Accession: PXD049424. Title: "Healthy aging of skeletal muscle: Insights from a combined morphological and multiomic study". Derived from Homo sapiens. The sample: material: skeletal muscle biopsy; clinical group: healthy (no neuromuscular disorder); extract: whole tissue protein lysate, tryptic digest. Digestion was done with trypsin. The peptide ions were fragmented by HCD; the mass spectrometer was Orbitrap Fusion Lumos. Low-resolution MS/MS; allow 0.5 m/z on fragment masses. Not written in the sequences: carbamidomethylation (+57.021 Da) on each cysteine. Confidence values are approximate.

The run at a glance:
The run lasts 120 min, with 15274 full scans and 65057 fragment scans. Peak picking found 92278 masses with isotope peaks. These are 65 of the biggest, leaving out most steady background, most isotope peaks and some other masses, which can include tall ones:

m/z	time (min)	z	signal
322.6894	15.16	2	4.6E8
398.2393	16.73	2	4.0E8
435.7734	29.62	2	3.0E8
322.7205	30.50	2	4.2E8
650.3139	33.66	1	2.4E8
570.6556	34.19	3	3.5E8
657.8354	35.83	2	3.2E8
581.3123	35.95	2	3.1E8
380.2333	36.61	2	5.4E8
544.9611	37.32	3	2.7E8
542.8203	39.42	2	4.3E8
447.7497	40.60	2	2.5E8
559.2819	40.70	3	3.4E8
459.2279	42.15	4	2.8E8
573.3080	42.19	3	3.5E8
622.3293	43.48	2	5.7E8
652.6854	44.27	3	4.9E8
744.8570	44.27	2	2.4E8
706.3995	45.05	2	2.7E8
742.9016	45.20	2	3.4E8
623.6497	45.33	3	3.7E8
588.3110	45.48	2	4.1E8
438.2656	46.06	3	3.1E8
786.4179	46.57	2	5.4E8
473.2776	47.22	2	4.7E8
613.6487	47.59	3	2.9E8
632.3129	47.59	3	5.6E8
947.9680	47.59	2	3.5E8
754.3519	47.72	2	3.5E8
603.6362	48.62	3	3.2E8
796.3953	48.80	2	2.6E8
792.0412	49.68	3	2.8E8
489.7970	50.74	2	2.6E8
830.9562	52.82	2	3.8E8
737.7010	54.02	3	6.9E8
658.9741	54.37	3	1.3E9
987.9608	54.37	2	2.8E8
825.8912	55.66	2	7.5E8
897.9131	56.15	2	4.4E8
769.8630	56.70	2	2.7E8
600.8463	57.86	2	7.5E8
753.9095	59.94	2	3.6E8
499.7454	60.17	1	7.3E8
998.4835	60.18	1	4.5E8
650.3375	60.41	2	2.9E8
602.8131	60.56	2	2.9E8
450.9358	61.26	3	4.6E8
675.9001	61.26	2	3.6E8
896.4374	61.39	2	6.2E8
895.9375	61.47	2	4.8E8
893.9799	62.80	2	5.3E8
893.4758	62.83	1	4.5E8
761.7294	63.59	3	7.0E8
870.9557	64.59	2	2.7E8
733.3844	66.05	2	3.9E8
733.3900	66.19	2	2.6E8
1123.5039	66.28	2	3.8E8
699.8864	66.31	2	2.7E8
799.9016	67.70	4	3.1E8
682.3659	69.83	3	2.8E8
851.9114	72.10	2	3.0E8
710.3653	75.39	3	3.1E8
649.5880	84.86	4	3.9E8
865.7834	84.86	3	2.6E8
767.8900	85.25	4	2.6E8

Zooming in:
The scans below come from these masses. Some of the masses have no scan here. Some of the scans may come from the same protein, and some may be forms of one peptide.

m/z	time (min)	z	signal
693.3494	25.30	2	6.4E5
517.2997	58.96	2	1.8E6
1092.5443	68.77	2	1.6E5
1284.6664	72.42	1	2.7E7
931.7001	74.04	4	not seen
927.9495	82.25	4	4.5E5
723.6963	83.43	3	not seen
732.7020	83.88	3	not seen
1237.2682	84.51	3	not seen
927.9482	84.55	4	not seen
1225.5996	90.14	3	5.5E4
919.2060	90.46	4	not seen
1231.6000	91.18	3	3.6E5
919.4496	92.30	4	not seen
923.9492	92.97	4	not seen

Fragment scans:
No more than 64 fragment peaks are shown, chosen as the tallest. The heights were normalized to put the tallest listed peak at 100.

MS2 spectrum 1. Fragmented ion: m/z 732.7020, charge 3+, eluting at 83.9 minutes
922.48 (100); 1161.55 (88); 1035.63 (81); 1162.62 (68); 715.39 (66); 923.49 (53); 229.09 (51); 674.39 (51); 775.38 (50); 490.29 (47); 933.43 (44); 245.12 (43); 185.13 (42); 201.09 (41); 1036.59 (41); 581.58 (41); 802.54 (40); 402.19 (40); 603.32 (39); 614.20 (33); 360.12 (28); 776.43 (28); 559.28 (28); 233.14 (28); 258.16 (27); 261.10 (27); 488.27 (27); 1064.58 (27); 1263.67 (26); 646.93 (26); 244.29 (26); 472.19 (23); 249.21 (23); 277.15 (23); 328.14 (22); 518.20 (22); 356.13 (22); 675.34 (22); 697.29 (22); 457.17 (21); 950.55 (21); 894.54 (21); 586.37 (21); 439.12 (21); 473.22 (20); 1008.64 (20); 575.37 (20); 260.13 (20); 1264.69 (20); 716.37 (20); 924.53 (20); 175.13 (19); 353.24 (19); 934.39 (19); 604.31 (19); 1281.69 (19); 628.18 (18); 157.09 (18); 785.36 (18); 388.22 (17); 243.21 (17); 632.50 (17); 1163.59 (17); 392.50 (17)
Best match: KIEFEQFLPMMQAIS[Formyl]NNK (0.85)
Matched peaks: 261.10 -> y_2 | 490.29 -> y_4 | 603.32 -> y_5 | 674.39 -> y_6 | 802.54 -> y_7 | 933.43 -> y_8 | 1064.58 -> y_9 | 1161.55 -> y_10 | 581.58 -> y_10++ | 260.13 -> b_4++ | 388.22 -> b_6++ | 922.48 -> b_7 | 1035.63 -> b_8 | 1263.67 -> b_10 | 632.50 -> b_10++ | 243.21 -> y_2-H2O | 472.19 -> y_4-H2O | 586.37 -> y_5-NH3 | 785.36 -> y_7-NH3 | 353.24 -> b_3-H2O | 518.20 -> b_8++ or b_4 | 775.38 -> b_6 or y_13++ | 604.31 -> y_5 isotope | 675.34 -> y_6 isotope | 923.49 -> b_7 isotope | 934.39 -> y_8 isotope | 1036.59 -> b_8 isotope | 1162.62 -> y_10 isotope | 1264.69 -> b_10 isotope

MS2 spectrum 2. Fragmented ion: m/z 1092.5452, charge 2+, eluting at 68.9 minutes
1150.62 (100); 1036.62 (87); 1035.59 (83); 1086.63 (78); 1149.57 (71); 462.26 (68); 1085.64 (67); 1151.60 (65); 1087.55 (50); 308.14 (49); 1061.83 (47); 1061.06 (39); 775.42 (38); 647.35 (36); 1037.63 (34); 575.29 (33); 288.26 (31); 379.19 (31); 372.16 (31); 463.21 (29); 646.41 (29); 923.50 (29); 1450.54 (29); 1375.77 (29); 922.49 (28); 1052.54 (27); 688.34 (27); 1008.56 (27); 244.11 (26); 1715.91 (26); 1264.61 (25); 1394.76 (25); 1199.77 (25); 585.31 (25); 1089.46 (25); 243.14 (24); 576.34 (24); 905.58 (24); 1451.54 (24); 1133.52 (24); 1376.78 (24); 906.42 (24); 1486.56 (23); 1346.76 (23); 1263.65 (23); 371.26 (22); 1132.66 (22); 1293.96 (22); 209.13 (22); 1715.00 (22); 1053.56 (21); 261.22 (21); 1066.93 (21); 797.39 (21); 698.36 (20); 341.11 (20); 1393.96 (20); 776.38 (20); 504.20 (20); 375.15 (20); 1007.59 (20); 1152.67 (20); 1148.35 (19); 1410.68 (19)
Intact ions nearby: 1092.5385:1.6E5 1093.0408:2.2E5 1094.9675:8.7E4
Relative to scan 1, this peptide measures about 12.01 Da lighter. Shared peaks include scan 1's b_7, b_8, b_10 and y_2. Moved by the same mass: scan 1's y_9 to 1052.54, y_10 to 1149.57.
Best match: KIEFEQFLPMM[Oxidation]QAISNNK (0.60) / KIEFEQFLPM[Oxidation]MQAISNNK (0.40)
Matched peaks, assuming the first: 261.22 -> y_2 | 375.15 -> y_3 | 462.26 -> y_4 | 575.29 -> y_5 | 646.41 -> y_6 | 1052.54 -> y_9 | 1149.57 -> y_10 | 371.26 -> b_3 | 647.35 -> b_5 | 775.42 -> b_6 | 922.49 -> b_7 | 1035.59 -> b_8 | 1132.66 -> b_9 | 1263.65 -> b_10 | 1410.68 -> b_11 | 243.14 -> y_2-H2O | 244.11 -> y_2-NH3 | 1007.59 -> a_8 | 905.58 -> b_15++ or b_7-NH3 | 776.38 -> b_6 isotope | 1053.56 -> y_9 isotope

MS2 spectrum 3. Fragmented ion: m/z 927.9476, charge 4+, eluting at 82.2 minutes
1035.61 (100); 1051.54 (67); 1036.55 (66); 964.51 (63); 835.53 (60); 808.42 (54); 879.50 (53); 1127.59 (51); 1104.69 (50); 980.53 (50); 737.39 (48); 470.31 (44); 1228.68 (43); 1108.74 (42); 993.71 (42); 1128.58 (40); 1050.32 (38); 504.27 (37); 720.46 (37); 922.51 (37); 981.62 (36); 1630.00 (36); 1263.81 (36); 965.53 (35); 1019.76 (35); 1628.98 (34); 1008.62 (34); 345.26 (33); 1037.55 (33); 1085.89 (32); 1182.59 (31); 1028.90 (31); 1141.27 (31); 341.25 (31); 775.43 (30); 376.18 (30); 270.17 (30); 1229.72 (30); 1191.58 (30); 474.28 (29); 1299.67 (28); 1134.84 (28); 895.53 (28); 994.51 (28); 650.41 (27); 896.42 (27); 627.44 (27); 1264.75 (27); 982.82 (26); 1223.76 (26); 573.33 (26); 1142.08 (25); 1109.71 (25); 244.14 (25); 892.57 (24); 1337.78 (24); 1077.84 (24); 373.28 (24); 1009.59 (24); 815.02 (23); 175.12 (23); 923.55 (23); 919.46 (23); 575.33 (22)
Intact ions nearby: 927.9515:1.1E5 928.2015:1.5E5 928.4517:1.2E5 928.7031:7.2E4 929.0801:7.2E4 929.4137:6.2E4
Best match: KIEFEQFLPMM[Oxidation]QAISN[Deamidated]NKDQATYEDFVEGLR (0.30) / KIEFEQFLPMM[Oxidation]QAISNNKDQATYEDFVEGLR picked at isotope +1 (0.30) / KIEFEQFLPMM[Oxidation]QAISNN[Deamidated]KDQATYEDFVEGLR (0.15) / KIEFEQFLPMM[Oxidation]QAISNNKDQ[Deamidated]ATYEDFVEGLR (0.10)
Matched peaks, assuming the first: 175.12 -> y_1 | 345.26 -> y_3 | 474.28 -> y_4 | 573.33 -> y_5 | 720.46 -> y_6 | 835.53 -> y_7 | 964.51 -> y_8 | 1127.59 -> y_9 | 1228.68 -> y_10 | 1299.67 -> y_11 | 650.41 -> y_11++ | 1050.32 -> y_18++ | 1085.89 -> y_19++ | 1223.76 -> y_21++ | 1337.78 -> y_23++ | 775.43 -> b_6 | 922.51 -> b_7 | 1035.61 -> b_8 | 1263.81 -> b_10 | 270.17 -> y_2-H2O | 923.55 -> b_7 isotope | 965.53 -> y_8 isotope | 1036.55 -> b_8 isotope | 1128.58 -> y_9 isotope | 1229.72 -> y_10 isotope | 1264.75 -> b_10 isotope

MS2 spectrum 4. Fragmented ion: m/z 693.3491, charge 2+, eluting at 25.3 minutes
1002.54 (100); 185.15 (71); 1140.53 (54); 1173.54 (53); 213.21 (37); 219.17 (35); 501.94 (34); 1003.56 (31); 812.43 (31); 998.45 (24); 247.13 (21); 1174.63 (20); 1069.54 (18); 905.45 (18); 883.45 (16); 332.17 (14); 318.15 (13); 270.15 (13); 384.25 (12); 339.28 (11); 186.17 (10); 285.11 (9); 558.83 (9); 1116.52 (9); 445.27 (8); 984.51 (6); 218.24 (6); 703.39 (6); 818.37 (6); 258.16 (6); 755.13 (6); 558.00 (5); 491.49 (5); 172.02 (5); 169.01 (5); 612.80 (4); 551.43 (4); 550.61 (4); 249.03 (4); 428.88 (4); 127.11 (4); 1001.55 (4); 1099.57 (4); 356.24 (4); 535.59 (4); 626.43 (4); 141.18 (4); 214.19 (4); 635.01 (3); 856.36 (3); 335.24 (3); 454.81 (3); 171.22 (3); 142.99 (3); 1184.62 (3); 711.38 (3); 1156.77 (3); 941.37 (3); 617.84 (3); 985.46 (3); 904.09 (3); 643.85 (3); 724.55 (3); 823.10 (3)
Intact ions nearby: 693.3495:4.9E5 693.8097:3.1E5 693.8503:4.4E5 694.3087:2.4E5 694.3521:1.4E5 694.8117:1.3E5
Best match: VLGNPSN[Deamidated]EELNAK (0.98)
Matched peaks: 218.24 -> y_2 | 332.17 -> y_3 | 445.27 -> y_4 | 703.39 -> y_6 | 818.37 -> y_7 | 905.45 -> y_8 | 1002.54 -> y_9 | 501.94 -> y_9++ | 1116.52 -> y_10 | 558.83 -> y_10++ | 1173.54 -> y_11 | 643.85 -> y_12++ | 213.21 -> b_2 | 270.15 -> b_3 | 384.25 -> b_4 | 812.43 -> b_8 | 941.37 -> b_9 | 984.51 -> y_9-H2O | 1099.57 -> y_10-NH3 | 551.43 -> b_6-NH3 | 185.15 -> a_2 | 356.24 -> a_4 | 1140.53 -> a_11 | 1003.56 -> y_9 isotope | 1174.63 -> y_11 isotope

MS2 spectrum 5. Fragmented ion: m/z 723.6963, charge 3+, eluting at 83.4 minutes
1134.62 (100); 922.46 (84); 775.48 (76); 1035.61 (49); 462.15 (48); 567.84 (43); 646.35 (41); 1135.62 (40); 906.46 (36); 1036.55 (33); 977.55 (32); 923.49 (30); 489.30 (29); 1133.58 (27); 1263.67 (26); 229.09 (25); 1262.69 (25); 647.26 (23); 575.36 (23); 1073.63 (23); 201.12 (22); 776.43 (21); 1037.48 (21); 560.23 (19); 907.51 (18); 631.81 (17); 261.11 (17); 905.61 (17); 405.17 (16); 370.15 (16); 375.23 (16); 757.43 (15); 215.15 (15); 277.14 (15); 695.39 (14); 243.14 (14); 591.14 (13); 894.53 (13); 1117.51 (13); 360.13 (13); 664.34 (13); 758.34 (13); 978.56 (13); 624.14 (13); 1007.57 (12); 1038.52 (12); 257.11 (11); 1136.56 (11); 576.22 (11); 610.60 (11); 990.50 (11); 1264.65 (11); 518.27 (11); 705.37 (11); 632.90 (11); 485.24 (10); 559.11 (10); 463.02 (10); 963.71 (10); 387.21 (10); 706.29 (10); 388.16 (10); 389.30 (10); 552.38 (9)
Relative to scan 1, this peptide measures about 27.02 Da lighter. Shared peaks include that scan's b_7, b_8, b_10 and y_2. Moved by the same mass, divided by the ion's charge: that scan's y_8 to 906.46, y_10 to 1134.62, y_10++ to 567.84.
Best match: KIEFEQFLPMMQ[Deamidated]AISNNK (0.95)
Matched peaks: 261.11 -> y_2 | 375.23 -> y_3 | 462.15 -> y_4 | 575.36 -> y_5 | 646.35 -> y_6 | 906.46 -> y_8 | 1134.62 -> y_10 | 567.84 -> y_10++ | 922.46 -> b_7 | 1035.61 -> b_8 | 1263.67 -> b_10 | 243.14 -> y_2-H2O | 1117.51 -> y_10-NH3 | 894.53 -> a_7 | 1007.57 -> a_8 | 518.27 -> b_4 or b_8++ | 757.43 -> b_6-H2O or y_7-H2O | 775.48 -> y_7 or b_6 | 463.02 -> y_4 isotope | 576.22 -> y_5 isotope | 907.51 -> y_8 isotope | 923.49 -> b_7 isotope | 1036.55 -> b_8 isotope | 1135.62 -> y_10 isotope | 1264.65 -> b_10 isotope

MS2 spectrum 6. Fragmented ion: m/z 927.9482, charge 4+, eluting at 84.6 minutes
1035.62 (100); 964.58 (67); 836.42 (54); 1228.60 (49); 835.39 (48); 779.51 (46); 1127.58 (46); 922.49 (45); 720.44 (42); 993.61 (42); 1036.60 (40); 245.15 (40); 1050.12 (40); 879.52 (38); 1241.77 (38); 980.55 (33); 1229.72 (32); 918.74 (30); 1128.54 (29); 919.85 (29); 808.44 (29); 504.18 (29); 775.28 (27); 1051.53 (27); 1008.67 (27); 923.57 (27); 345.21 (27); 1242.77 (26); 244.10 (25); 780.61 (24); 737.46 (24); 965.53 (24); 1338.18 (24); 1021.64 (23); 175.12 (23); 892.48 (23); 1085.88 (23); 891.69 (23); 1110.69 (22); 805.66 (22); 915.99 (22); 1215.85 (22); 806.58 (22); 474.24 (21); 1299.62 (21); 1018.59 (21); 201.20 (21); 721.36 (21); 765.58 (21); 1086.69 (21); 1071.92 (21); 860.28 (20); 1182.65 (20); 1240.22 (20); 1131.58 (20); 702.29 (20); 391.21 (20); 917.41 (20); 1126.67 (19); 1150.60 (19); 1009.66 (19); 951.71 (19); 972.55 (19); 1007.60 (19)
Best match: KIEFEQFLPMM[Oxidation]QAISNNKDQATYEDFVEGLR picked at isotope +1 (0.80)
Matched peaks: 175.12 -> y_1 | 345.21 -> y_3 | 474.24 -> y_4 | 720.44 -> y_6 | 835.39 -> y_7 | 964.58 -> y_8 | 1127.58 -> y_9 | 1228.60 -> y_10 | 1299.62 -> y_11 | 993.61 -> y_17++ | 1050.12 -> y_18++ | 1085.88 -> y_19++ | 775.28 -> b_6 | 922.49 -> b_7 | 1035.62 -> b_8 | 805.66 -> b_13++ | 1018.59 -> b_8-NH3 | 1007.60 -> a_8 | 721.36 -> y_6 isotope | 923.57 -> b_7 isotope | 965.53 -> y_8 isotope | 1036.60 -> b_8 isotope | 1128.54 -> y_9 isotope | 1229.72 -> y_10 isotope

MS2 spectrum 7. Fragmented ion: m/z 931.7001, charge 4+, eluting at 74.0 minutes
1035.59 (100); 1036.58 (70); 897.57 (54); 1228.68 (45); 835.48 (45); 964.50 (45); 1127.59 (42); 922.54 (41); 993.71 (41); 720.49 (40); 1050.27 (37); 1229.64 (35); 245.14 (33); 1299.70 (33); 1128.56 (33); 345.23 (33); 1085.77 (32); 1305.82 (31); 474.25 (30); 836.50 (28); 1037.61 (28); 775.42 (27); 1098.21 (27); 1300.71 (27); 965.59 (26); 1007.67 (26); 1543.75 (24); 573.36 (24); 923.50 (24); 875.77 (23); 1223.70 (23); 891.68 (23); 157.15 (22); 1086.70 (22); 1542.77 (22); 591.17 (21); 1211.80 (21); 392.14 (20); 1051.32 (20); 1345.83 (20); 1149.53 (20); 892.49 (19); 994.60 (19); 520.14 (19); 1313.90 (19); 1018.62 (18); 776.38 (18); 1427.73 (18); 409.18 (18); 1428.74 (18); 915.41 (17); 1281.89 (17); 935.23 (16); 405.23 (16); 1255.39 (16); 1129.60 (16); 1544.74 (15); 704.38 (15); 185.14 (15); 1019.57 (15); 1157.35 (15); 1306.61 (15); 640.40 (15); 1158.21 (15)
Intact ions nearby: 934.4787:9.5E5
Best match: KIEFEQFLPM[Oxidation]M[Oxidation]QAISNNKDQATYEDFVEGLR (0.99)
Matched peaks: 345.23 -> y_3 | 474.25 -> y_4 | 573.36 -> y_5 | 720.49 -> y_6 | 835.48 -> y_7 | 964.50 -> y_8 | 1127.59 -> y_9 | 1228.68 -> y_10 | 1299.70 -> y_11 | 1427.73 -> y_12 | 1542.77 -> y_13 | 993.71 -> y_17++ | 1050.27 -> y_18++ | 1085.77 -> y_19++ | 897.57 -> y_23+++ | 775.42 -> b_6 | 922.54 -> b_7 | 1035.59 -> b_8 | 640.40 -> b_10++ | 157.15 -> y_1-H2O | 1018.62 -> b_17-H2O++ or b_8-NH3 | 1149.53 -> y_20++ or b_19++ | 836.50 -> y_7 isotope | 923.50 -> b_7 isotope | 965.59 -> y_8 isotope | 1036.58 -> b_8 isotope | 1128.56 -> y_9 isotope | 1229.64 -> y_10 isotope | 1300.71 -> y_11 isotope | 1428.74 -> y_12 isotope | 1543.75 -> y_13 isotope

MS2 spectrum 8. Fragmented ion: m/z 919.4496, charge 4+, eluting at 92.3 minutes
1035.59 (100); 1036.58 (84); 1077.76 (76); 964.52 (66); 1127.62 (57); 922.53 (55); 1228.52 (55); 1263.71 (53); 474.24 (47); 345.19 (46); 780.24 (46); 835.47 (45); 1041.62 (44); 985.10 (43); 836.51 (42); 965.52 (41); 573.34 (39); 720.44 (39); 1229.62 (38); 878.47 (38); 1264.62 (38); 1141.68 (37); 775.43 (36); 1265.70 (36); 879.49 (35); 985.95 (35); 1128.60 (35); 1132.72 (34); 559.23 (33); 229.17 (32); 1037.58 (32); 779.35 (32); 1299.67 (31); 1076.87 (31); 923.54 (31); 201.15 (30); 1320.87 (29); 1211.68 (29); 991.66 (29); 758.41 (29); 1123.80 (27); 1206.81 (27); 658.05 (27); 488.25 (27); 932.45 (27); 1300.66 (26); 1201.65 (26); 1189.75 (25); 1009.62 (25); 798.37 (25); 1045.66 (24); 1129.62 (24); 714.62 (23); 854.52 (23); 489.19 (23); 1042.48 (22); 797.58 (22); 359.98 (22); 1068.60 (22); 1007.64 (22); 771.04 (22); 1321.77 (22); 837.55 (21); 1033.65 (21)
Best match: KIEFEQFLPMMQAISN[Ammonia-loss]NKDQATYEDFVEGLR (0.15) / KIEFEQFLPMMQAISNN[Ammonia-loss]KDQATYEDFVEGLR (0.15) / KIEFEQFLPMMQAISNNKDQ[Ammonia-loss]ATYEDFVEGLR (0.10)
Matched peaks, assuming the first: 345.19 -> y_3 | 474.24 -> y_4 | 573.34 -> y_5 | 720.44 -> y_6 | 835.47 -> y_7 | 964.52 -> y_8 | 1127.62 -> y_9 | 1228.52 -> y_10 | 1299.67 -> y_11 | 714.62 -> y_12++ | 985.10 -> y_17++ | 1041.62 -> y_18++ | 1076.87 -> y_19++ | 1206.81 -> y_21++ | 1320.87 -> y_23++ | 775.43 -> b_6 | 922.53 -> b_7 | 1035.59 -> b_8 | 1132.72 -> b_9 | 1263.71 -> b_10 | 797.58 -> b_13++ | 1211.68 -> y_10-NH3 | 932.45 -> y_16-H2O++ | 758.41 -> b_6-NH3 | 1007.64 -> a_8 | 923.54 -> b_7 isotope | 965.52 -> y_8 isotope | 1128.60 -> y_9 isotope | 1229.62 -> y_10 isotope | 1264.62 -> b_10 isotope | 1300.66 -> y_11 isotope

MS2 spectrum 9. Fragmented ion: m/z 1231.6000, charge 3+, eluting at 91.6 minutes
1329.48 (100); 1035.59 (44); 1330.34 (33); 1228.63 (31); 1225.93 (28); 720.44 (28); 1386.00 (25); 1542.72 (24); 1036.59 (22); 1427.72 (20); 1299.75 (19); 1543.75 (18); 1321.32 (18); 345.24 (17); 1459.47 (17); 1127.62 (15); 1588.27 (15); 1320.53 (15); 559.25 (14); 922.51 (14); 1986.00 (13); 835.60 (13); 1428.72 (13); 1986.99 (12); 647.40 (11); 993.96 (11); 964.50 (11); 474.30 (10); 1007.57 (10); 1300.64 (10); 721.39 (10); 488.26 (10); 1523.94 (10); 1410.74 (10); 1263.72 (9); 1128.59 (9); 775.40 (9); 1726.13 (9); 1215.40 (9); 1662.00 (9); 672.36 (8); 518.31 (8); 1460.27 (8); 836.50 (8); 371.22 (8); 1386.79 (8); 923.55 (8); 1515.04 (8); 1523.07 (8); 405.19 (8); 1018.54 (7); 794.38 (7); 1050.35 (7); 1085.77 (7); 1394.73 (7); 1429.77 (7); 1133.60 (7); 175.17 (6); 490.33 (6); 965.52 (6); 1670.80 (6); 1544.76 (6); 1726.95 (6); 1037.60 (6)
Best match: KIEFEQFLPMMQAISNN[Deamidated]KDQATYEDFVEGLR (0.40) / KIEFEQFLPMMQAISN[Deamidated]NKDQATYEDFVEGLR (0.40) / KIEFEQFLPMMQAISNNKDQ[Deamidated]ATYEDFVEGLR (0.05) / KIEFEQFLPMMQ[Deamidated]AISNNKDQATYEDFVEGLR (0.05)
Matched peaks, assuming the first: 175.17 -> y_1 | 345.24 -> y_3 | 474.30 -> y_4 | 720.44 -> y_6 | 835.60 -> y_7 | 964.50 -> y_8 | 1127.62 -> y_9 | 1228.63 -> y_10 | 1299.75 -> y_11 | 1427.72 -> y_12 | 1542.72 -> y_13 | 1670.80 -> y_14 | 993.96 -> y_17++ | 1050.35 -> y_18++ | 1215.40 -> y_21++ | 1329.48 -> y_23++ | 1386.00 -> y_24++ | 1523.94 -> y_26++ | 1588.27 -> y_27++ | 1662.00 -> y_28++ | 1726.13 -> y_29++ | 371.22 -> b_3 | 518.31 -> b_4 | 647.40 -> b_5 | 775.40 -> b_6 | 922.51 -> b_7 | 1035.59 -> b_8 | 1263.72 -> b_10 | 1394.73 -> b_11 | 1133.60 -> b_19++ | 1410.74 -> y_12-NH3 | 1018.54 -> b_8-NH3 | 490.33 -> a_4 | 1007.57 -> a_8 | 1225.93 -> p-H2O+++ | 721.39 -> y_6 isotope | 836.50 -> y_7 isotope | 923.55 -> b_7 isotope | 965.52 -> y_8 isotope | 1036.59 -> b_8 isotope | 1128.59 -> y_9 isotope | 1300.64 -> y_11 isotope | 1428.72 -> y_12 isotope | 1543.75 -> y_13 isotope

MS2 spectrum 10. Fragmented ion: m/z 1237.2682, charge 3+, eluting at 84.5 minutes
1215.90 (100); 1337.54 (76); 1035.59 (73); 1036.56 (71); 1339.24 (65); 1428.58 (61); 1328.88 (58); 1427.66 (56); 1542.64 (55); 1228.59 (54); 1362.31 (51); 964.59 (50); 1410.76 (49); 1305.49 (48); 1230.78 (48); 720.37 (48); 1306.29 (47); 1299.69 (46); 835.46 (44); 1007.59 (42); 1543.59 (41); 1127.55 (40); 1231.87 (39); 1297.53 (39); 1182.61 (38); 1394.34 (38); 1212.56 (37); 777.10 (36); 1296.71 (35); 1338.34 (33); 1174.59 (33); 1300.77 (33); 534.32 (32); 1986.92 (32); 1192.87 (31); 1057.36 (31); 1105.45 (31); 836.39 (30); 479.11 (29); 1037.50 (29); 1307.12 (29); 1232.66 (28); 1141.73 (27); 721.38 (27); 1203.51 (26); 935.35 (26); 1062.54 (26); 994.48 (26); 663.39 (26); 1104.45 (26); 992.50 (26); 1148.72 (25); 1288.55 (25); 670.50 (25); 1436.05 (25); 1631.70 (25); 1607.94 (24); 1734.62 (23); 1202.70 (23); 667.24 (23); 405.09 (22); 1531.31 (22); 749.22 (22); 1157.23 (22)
Best match: KIEFEQFLPMM[Oxidation]QAISNNKDQATYEDFVEGLR picked at isotope +2 (0.35) / KIEFEQFLPM[Oxidation]MQAISNNKDQATYEDFVEGLR picked at isotope +2 (0.20) / KIEFEQFLPMM[Oxidation]QAISN[Deamidated]NKDQATYEDFVEGLR picked at isotope +1 (0.10) / KIEFEQFLPMM[Oxidation]QAISNN[Deamidated]KDQATYEDFVEGLR picked at isotope +1 (0.10)
Matched peaks, assuming the first: 720.37 -> y_6 | 835.46 -> y_7 | 964.59 -> y_8 | 1127.55 -> y_9 | 1228.59 -> y_10 | 1299.69 -> y_11 | 1427.66 -> y_12 | 1542.64 -> y_13 | 1288.55 -> y_22++ | 1337.54 -> y_23++ | 1531.31 -> y_26++ | 1035.59 -> b_8 | 1410.76 -> b_11 | 1230.78 -> p-H2O+++ | 721.38 -> y_6 isotope | 836.39 -> y_7 isotope | 1300.77 -> y_11 isotope | 1543.59 -> y_13 isotope

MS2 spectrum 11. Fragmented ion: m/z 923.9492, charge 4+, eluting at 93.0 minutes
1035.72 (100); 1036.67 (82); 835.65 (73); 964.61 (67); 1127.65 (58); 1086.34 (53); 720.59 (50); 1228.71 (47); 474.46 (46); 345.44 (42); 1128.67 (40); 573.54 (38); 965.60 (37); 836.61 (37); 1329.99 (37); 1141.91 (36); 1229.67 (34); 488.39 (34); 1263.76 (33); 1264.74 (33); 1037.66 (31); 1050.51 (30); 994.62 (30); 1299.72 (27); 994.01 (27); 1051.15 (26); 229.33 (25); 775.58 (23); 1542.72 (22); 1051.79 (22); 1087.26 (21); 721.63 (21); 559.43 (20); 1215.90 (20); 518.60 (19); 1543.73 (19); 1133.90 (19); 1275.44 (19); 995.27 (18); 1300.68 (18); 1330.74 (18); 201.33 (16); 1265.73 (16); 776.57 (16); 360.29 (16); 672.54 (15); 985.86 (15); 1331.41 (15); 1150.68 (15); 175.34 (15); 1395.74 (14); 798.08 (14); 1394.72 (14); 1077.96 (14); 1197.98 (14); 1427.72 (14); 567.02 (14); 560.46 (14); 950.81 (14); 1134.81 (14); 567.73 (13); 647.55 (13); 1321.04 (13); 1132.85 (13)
Best match: KIEFEQFLPMMQAISN[Deamidated]NKDQATYEDFVEGLR (0.40) / KIEFEQFLPMMQAISNN[Deamidated]KDQATYEDFVEGLR (0.30) / KIEFEQFLPMMQAISNNKDQ[Deamidated]ATYEDFVEGLR (0.20)
Matched peaks, assuming the first: 175.34 -> y_1 | 345.44 -> y_3 | 474.46 -> y_4 | 573.54 -> y_5 | 720.59 -> y_6 | 835.65 -> y_7 | 964.61 -> y_8 | 1127.65 -> y_9 | 1228.71 -> y_10 | 1299.72 -> y_11 | 1427.72 -> y_12 | 1542.72 -> y_13 | 950.81 -> y_16++ | 994.01 -> y_17++ | 1050.51 -> y_18++ | 1086.34 -> y_19++ | 1215.90 -> y_21++ | 1329.99 -> y_23++ | 647.55 -> b_5 | 775.58 -> b_6 | 1035.72 -> b_8 | 1132.85 -> b_9 | 567.02 -> b_9++ | 1263.76 -> b_10 | 1394.72 -> b_11 | 1133.90 -> b_19++ | 1197.98 -> b_20++ | 518.60 -> b_8++ or b_4 | 721.63 -> y_6 isotope | 836.61 -> y_7 isotope | 965.60 -> y_8 isotope | 1036.67 -> b_8 isotope | 1128.67 -> y_9 isotope | 1229.67 -> y_10 isotope | 1264.74 -> b_10 isotope | 1300.68 -> y_11 isotope | 1395.74 -> b_11 isotope | 1543.73 -> y_13 isotope

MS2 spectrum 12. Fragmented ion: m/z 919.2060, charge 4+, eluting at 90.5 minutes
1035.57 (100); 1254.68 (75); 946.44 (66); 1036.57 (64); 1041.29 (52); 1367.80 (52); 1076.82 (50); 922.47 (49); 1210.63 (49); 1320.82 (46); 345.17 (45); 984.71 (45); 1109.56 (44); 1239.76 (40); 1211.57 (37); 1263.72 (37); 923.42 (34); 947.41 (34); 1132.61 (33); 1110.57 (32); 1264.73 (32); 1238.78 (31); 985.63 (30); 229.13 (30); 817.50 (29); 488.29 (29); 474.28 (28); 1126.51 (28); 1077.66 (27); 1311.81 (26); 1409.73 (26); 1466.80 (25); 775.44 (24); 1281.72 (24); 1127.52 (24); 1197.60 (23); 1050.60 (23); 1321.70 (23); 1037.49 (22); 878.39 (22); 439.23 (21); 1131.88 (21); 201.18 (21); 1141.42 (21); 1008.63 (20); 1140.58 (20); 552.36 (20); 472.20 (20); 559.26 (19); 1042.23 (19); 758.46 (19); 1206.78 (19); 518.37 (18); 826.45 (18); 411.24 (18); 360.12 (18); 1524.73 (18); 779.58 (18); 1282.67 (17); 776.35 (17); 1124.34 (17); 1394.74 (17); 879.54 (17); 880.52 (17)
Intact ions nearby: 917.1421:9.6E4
Best match: no confident match

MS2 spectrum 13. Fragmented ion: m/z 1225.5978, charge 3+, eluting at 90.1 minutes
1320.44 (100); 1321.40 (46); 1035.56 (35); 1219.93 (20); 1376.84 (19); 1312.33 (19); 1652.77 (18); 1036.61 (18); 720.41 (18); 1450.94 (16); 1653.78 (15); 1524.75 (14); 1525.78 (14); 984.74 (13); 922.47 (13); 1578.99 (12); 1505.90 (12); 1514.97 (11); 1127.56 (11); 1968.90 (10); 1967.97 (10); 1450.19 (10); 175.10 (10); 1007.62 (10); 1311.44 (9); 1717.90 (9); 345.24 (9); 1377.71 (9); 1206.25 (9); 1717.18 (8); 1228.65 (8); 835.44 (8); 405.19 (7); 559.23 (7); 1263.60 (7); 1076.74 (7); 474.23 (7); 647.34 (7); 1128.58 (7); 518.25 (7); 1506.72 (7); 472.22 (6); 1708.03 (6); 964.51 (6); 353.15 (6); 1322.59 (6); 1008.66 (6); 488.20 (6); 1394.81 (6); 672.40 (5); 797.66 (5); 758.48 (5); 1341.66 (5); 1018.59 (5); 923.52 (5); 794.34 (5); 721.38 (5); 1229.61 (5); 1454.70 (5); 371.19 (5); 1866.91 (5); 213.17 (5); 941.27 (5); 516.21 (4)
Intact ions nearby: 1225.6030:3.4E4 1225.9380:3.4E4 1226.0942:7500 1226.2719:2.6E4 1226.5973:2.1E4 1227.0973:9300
Best match: KIEFEQFLPMMQAISNNKDQ[Ammonia-loss]ATYEDFVEGLR (0.35)
Matched peaks: 175.10 -> y_1 | 345.24 -> y_3 | 474.23 -> y_4 | 720.41 -> y_6 | 835.44 -> y_7 | 964.51 -> y_8 | 1127.56 -> y_9 | 1228.65 -> y_10 | 1653.78 -> y_14 | 984.74 -> y_17++ | 1320.44 -> y_23++ | 1450.94 -> y_25++ | 1514.97 -> y_26++ | 1578.99 -> y_27++ | 1652.77 -> y_28++ | 1717.18 -> y_29++ | 371.19 -> b_3 | 647.34 -> b_5 | 922.47 -> b_7 | 1035.56 -> b_8 | 1263.60 -> b_10 | 1394.81 -> b_11 | 797.66 -> b_13++ | 1505.90 -> y_26-H2O++ | 353.15 -> b_3-H2O | 758.48 -> b_6-NH3 | 1018.59 -> b_8-NH3 | 1007.62 -> a_8 | 1219.93 -> p-H2O+++ | 721.38 -> y_6 isotope | 923.52 -> b_7 isotope | 1036.61 -> b_8 isotope | 1128.58 -> y_9 isotope | 1229.61 -> y_10 isotope

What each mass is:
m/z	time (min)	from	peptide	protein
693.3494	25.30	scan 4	VLGNPSN[Deamidated]EELNAK	MYL1
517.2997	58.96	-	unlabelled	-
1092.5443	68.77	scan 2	KIEFEQFLPMM[Oxidation]QAISNNK (site uncertain)	MYL1
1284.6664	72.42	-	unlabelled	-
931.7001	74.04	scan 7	KIEFEQFLPM[Oxidation]M[Oxidation]QAISNNKDQATYEDFVEGLR	MYL1
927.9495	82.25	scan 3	KIEFEQFLPMM[Oxidation]QAISN[Deamidated]NKDQATYEDFVEGLR (modification uncertain)	MYL1
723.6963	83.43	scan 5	KIEFEQFLPMMQ[Deamidated]AISNNK	MYL1
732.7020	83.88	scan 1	KIEFEQFLPMMQAIS[Formyl]NNK	MYL1
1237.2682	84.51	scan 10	KIEFEQFLPMM[Oxidation]QAISNNKDQATYEDFVEGLR picked at isotope +2 (only a guess)	MYL1, if the peptide is right
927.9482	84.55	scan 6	KIEFEQFLPMM[Oxidation]QAISNNKDQATYEDFVEGLR picked at isotope +1 (uncertain)	MYL1, if the peptide is right
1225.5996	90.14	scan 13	KIEFEQFLPMMQAISNNKDQ[Ammonia-loss]ATYEDFVEGLR (only a guess)	MYL1, if the peptide is right
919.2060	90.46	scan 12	unlabelled	-
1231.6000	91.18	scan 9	KIEFEQFLPMMQAISNN[Deamidated]KDQATYEDFVEGLR (site uncertain)	MYL1
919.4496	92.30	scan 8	KIEFEQFLPMMQAISN[Ammonia-loss]NKDQATYEDFVEGLR (only a guess)	MYL1, if the peptide is right
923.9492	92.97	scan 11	KIEFEQFLPMMQAISN[Deamidated]NKDQATYEDFVEGLR (site uncertain)	MYL1

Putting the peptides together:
- Scans 1, 2, 3, 4, 5, 7, 9 and 11: 3 peptides of Myosin light chain 1/3, skeletal muscle isoform (MYL1, P05976). These scans cover residues 94-137 of its 194 residues. Scans 6, 8, 10 and 13 may belong here too.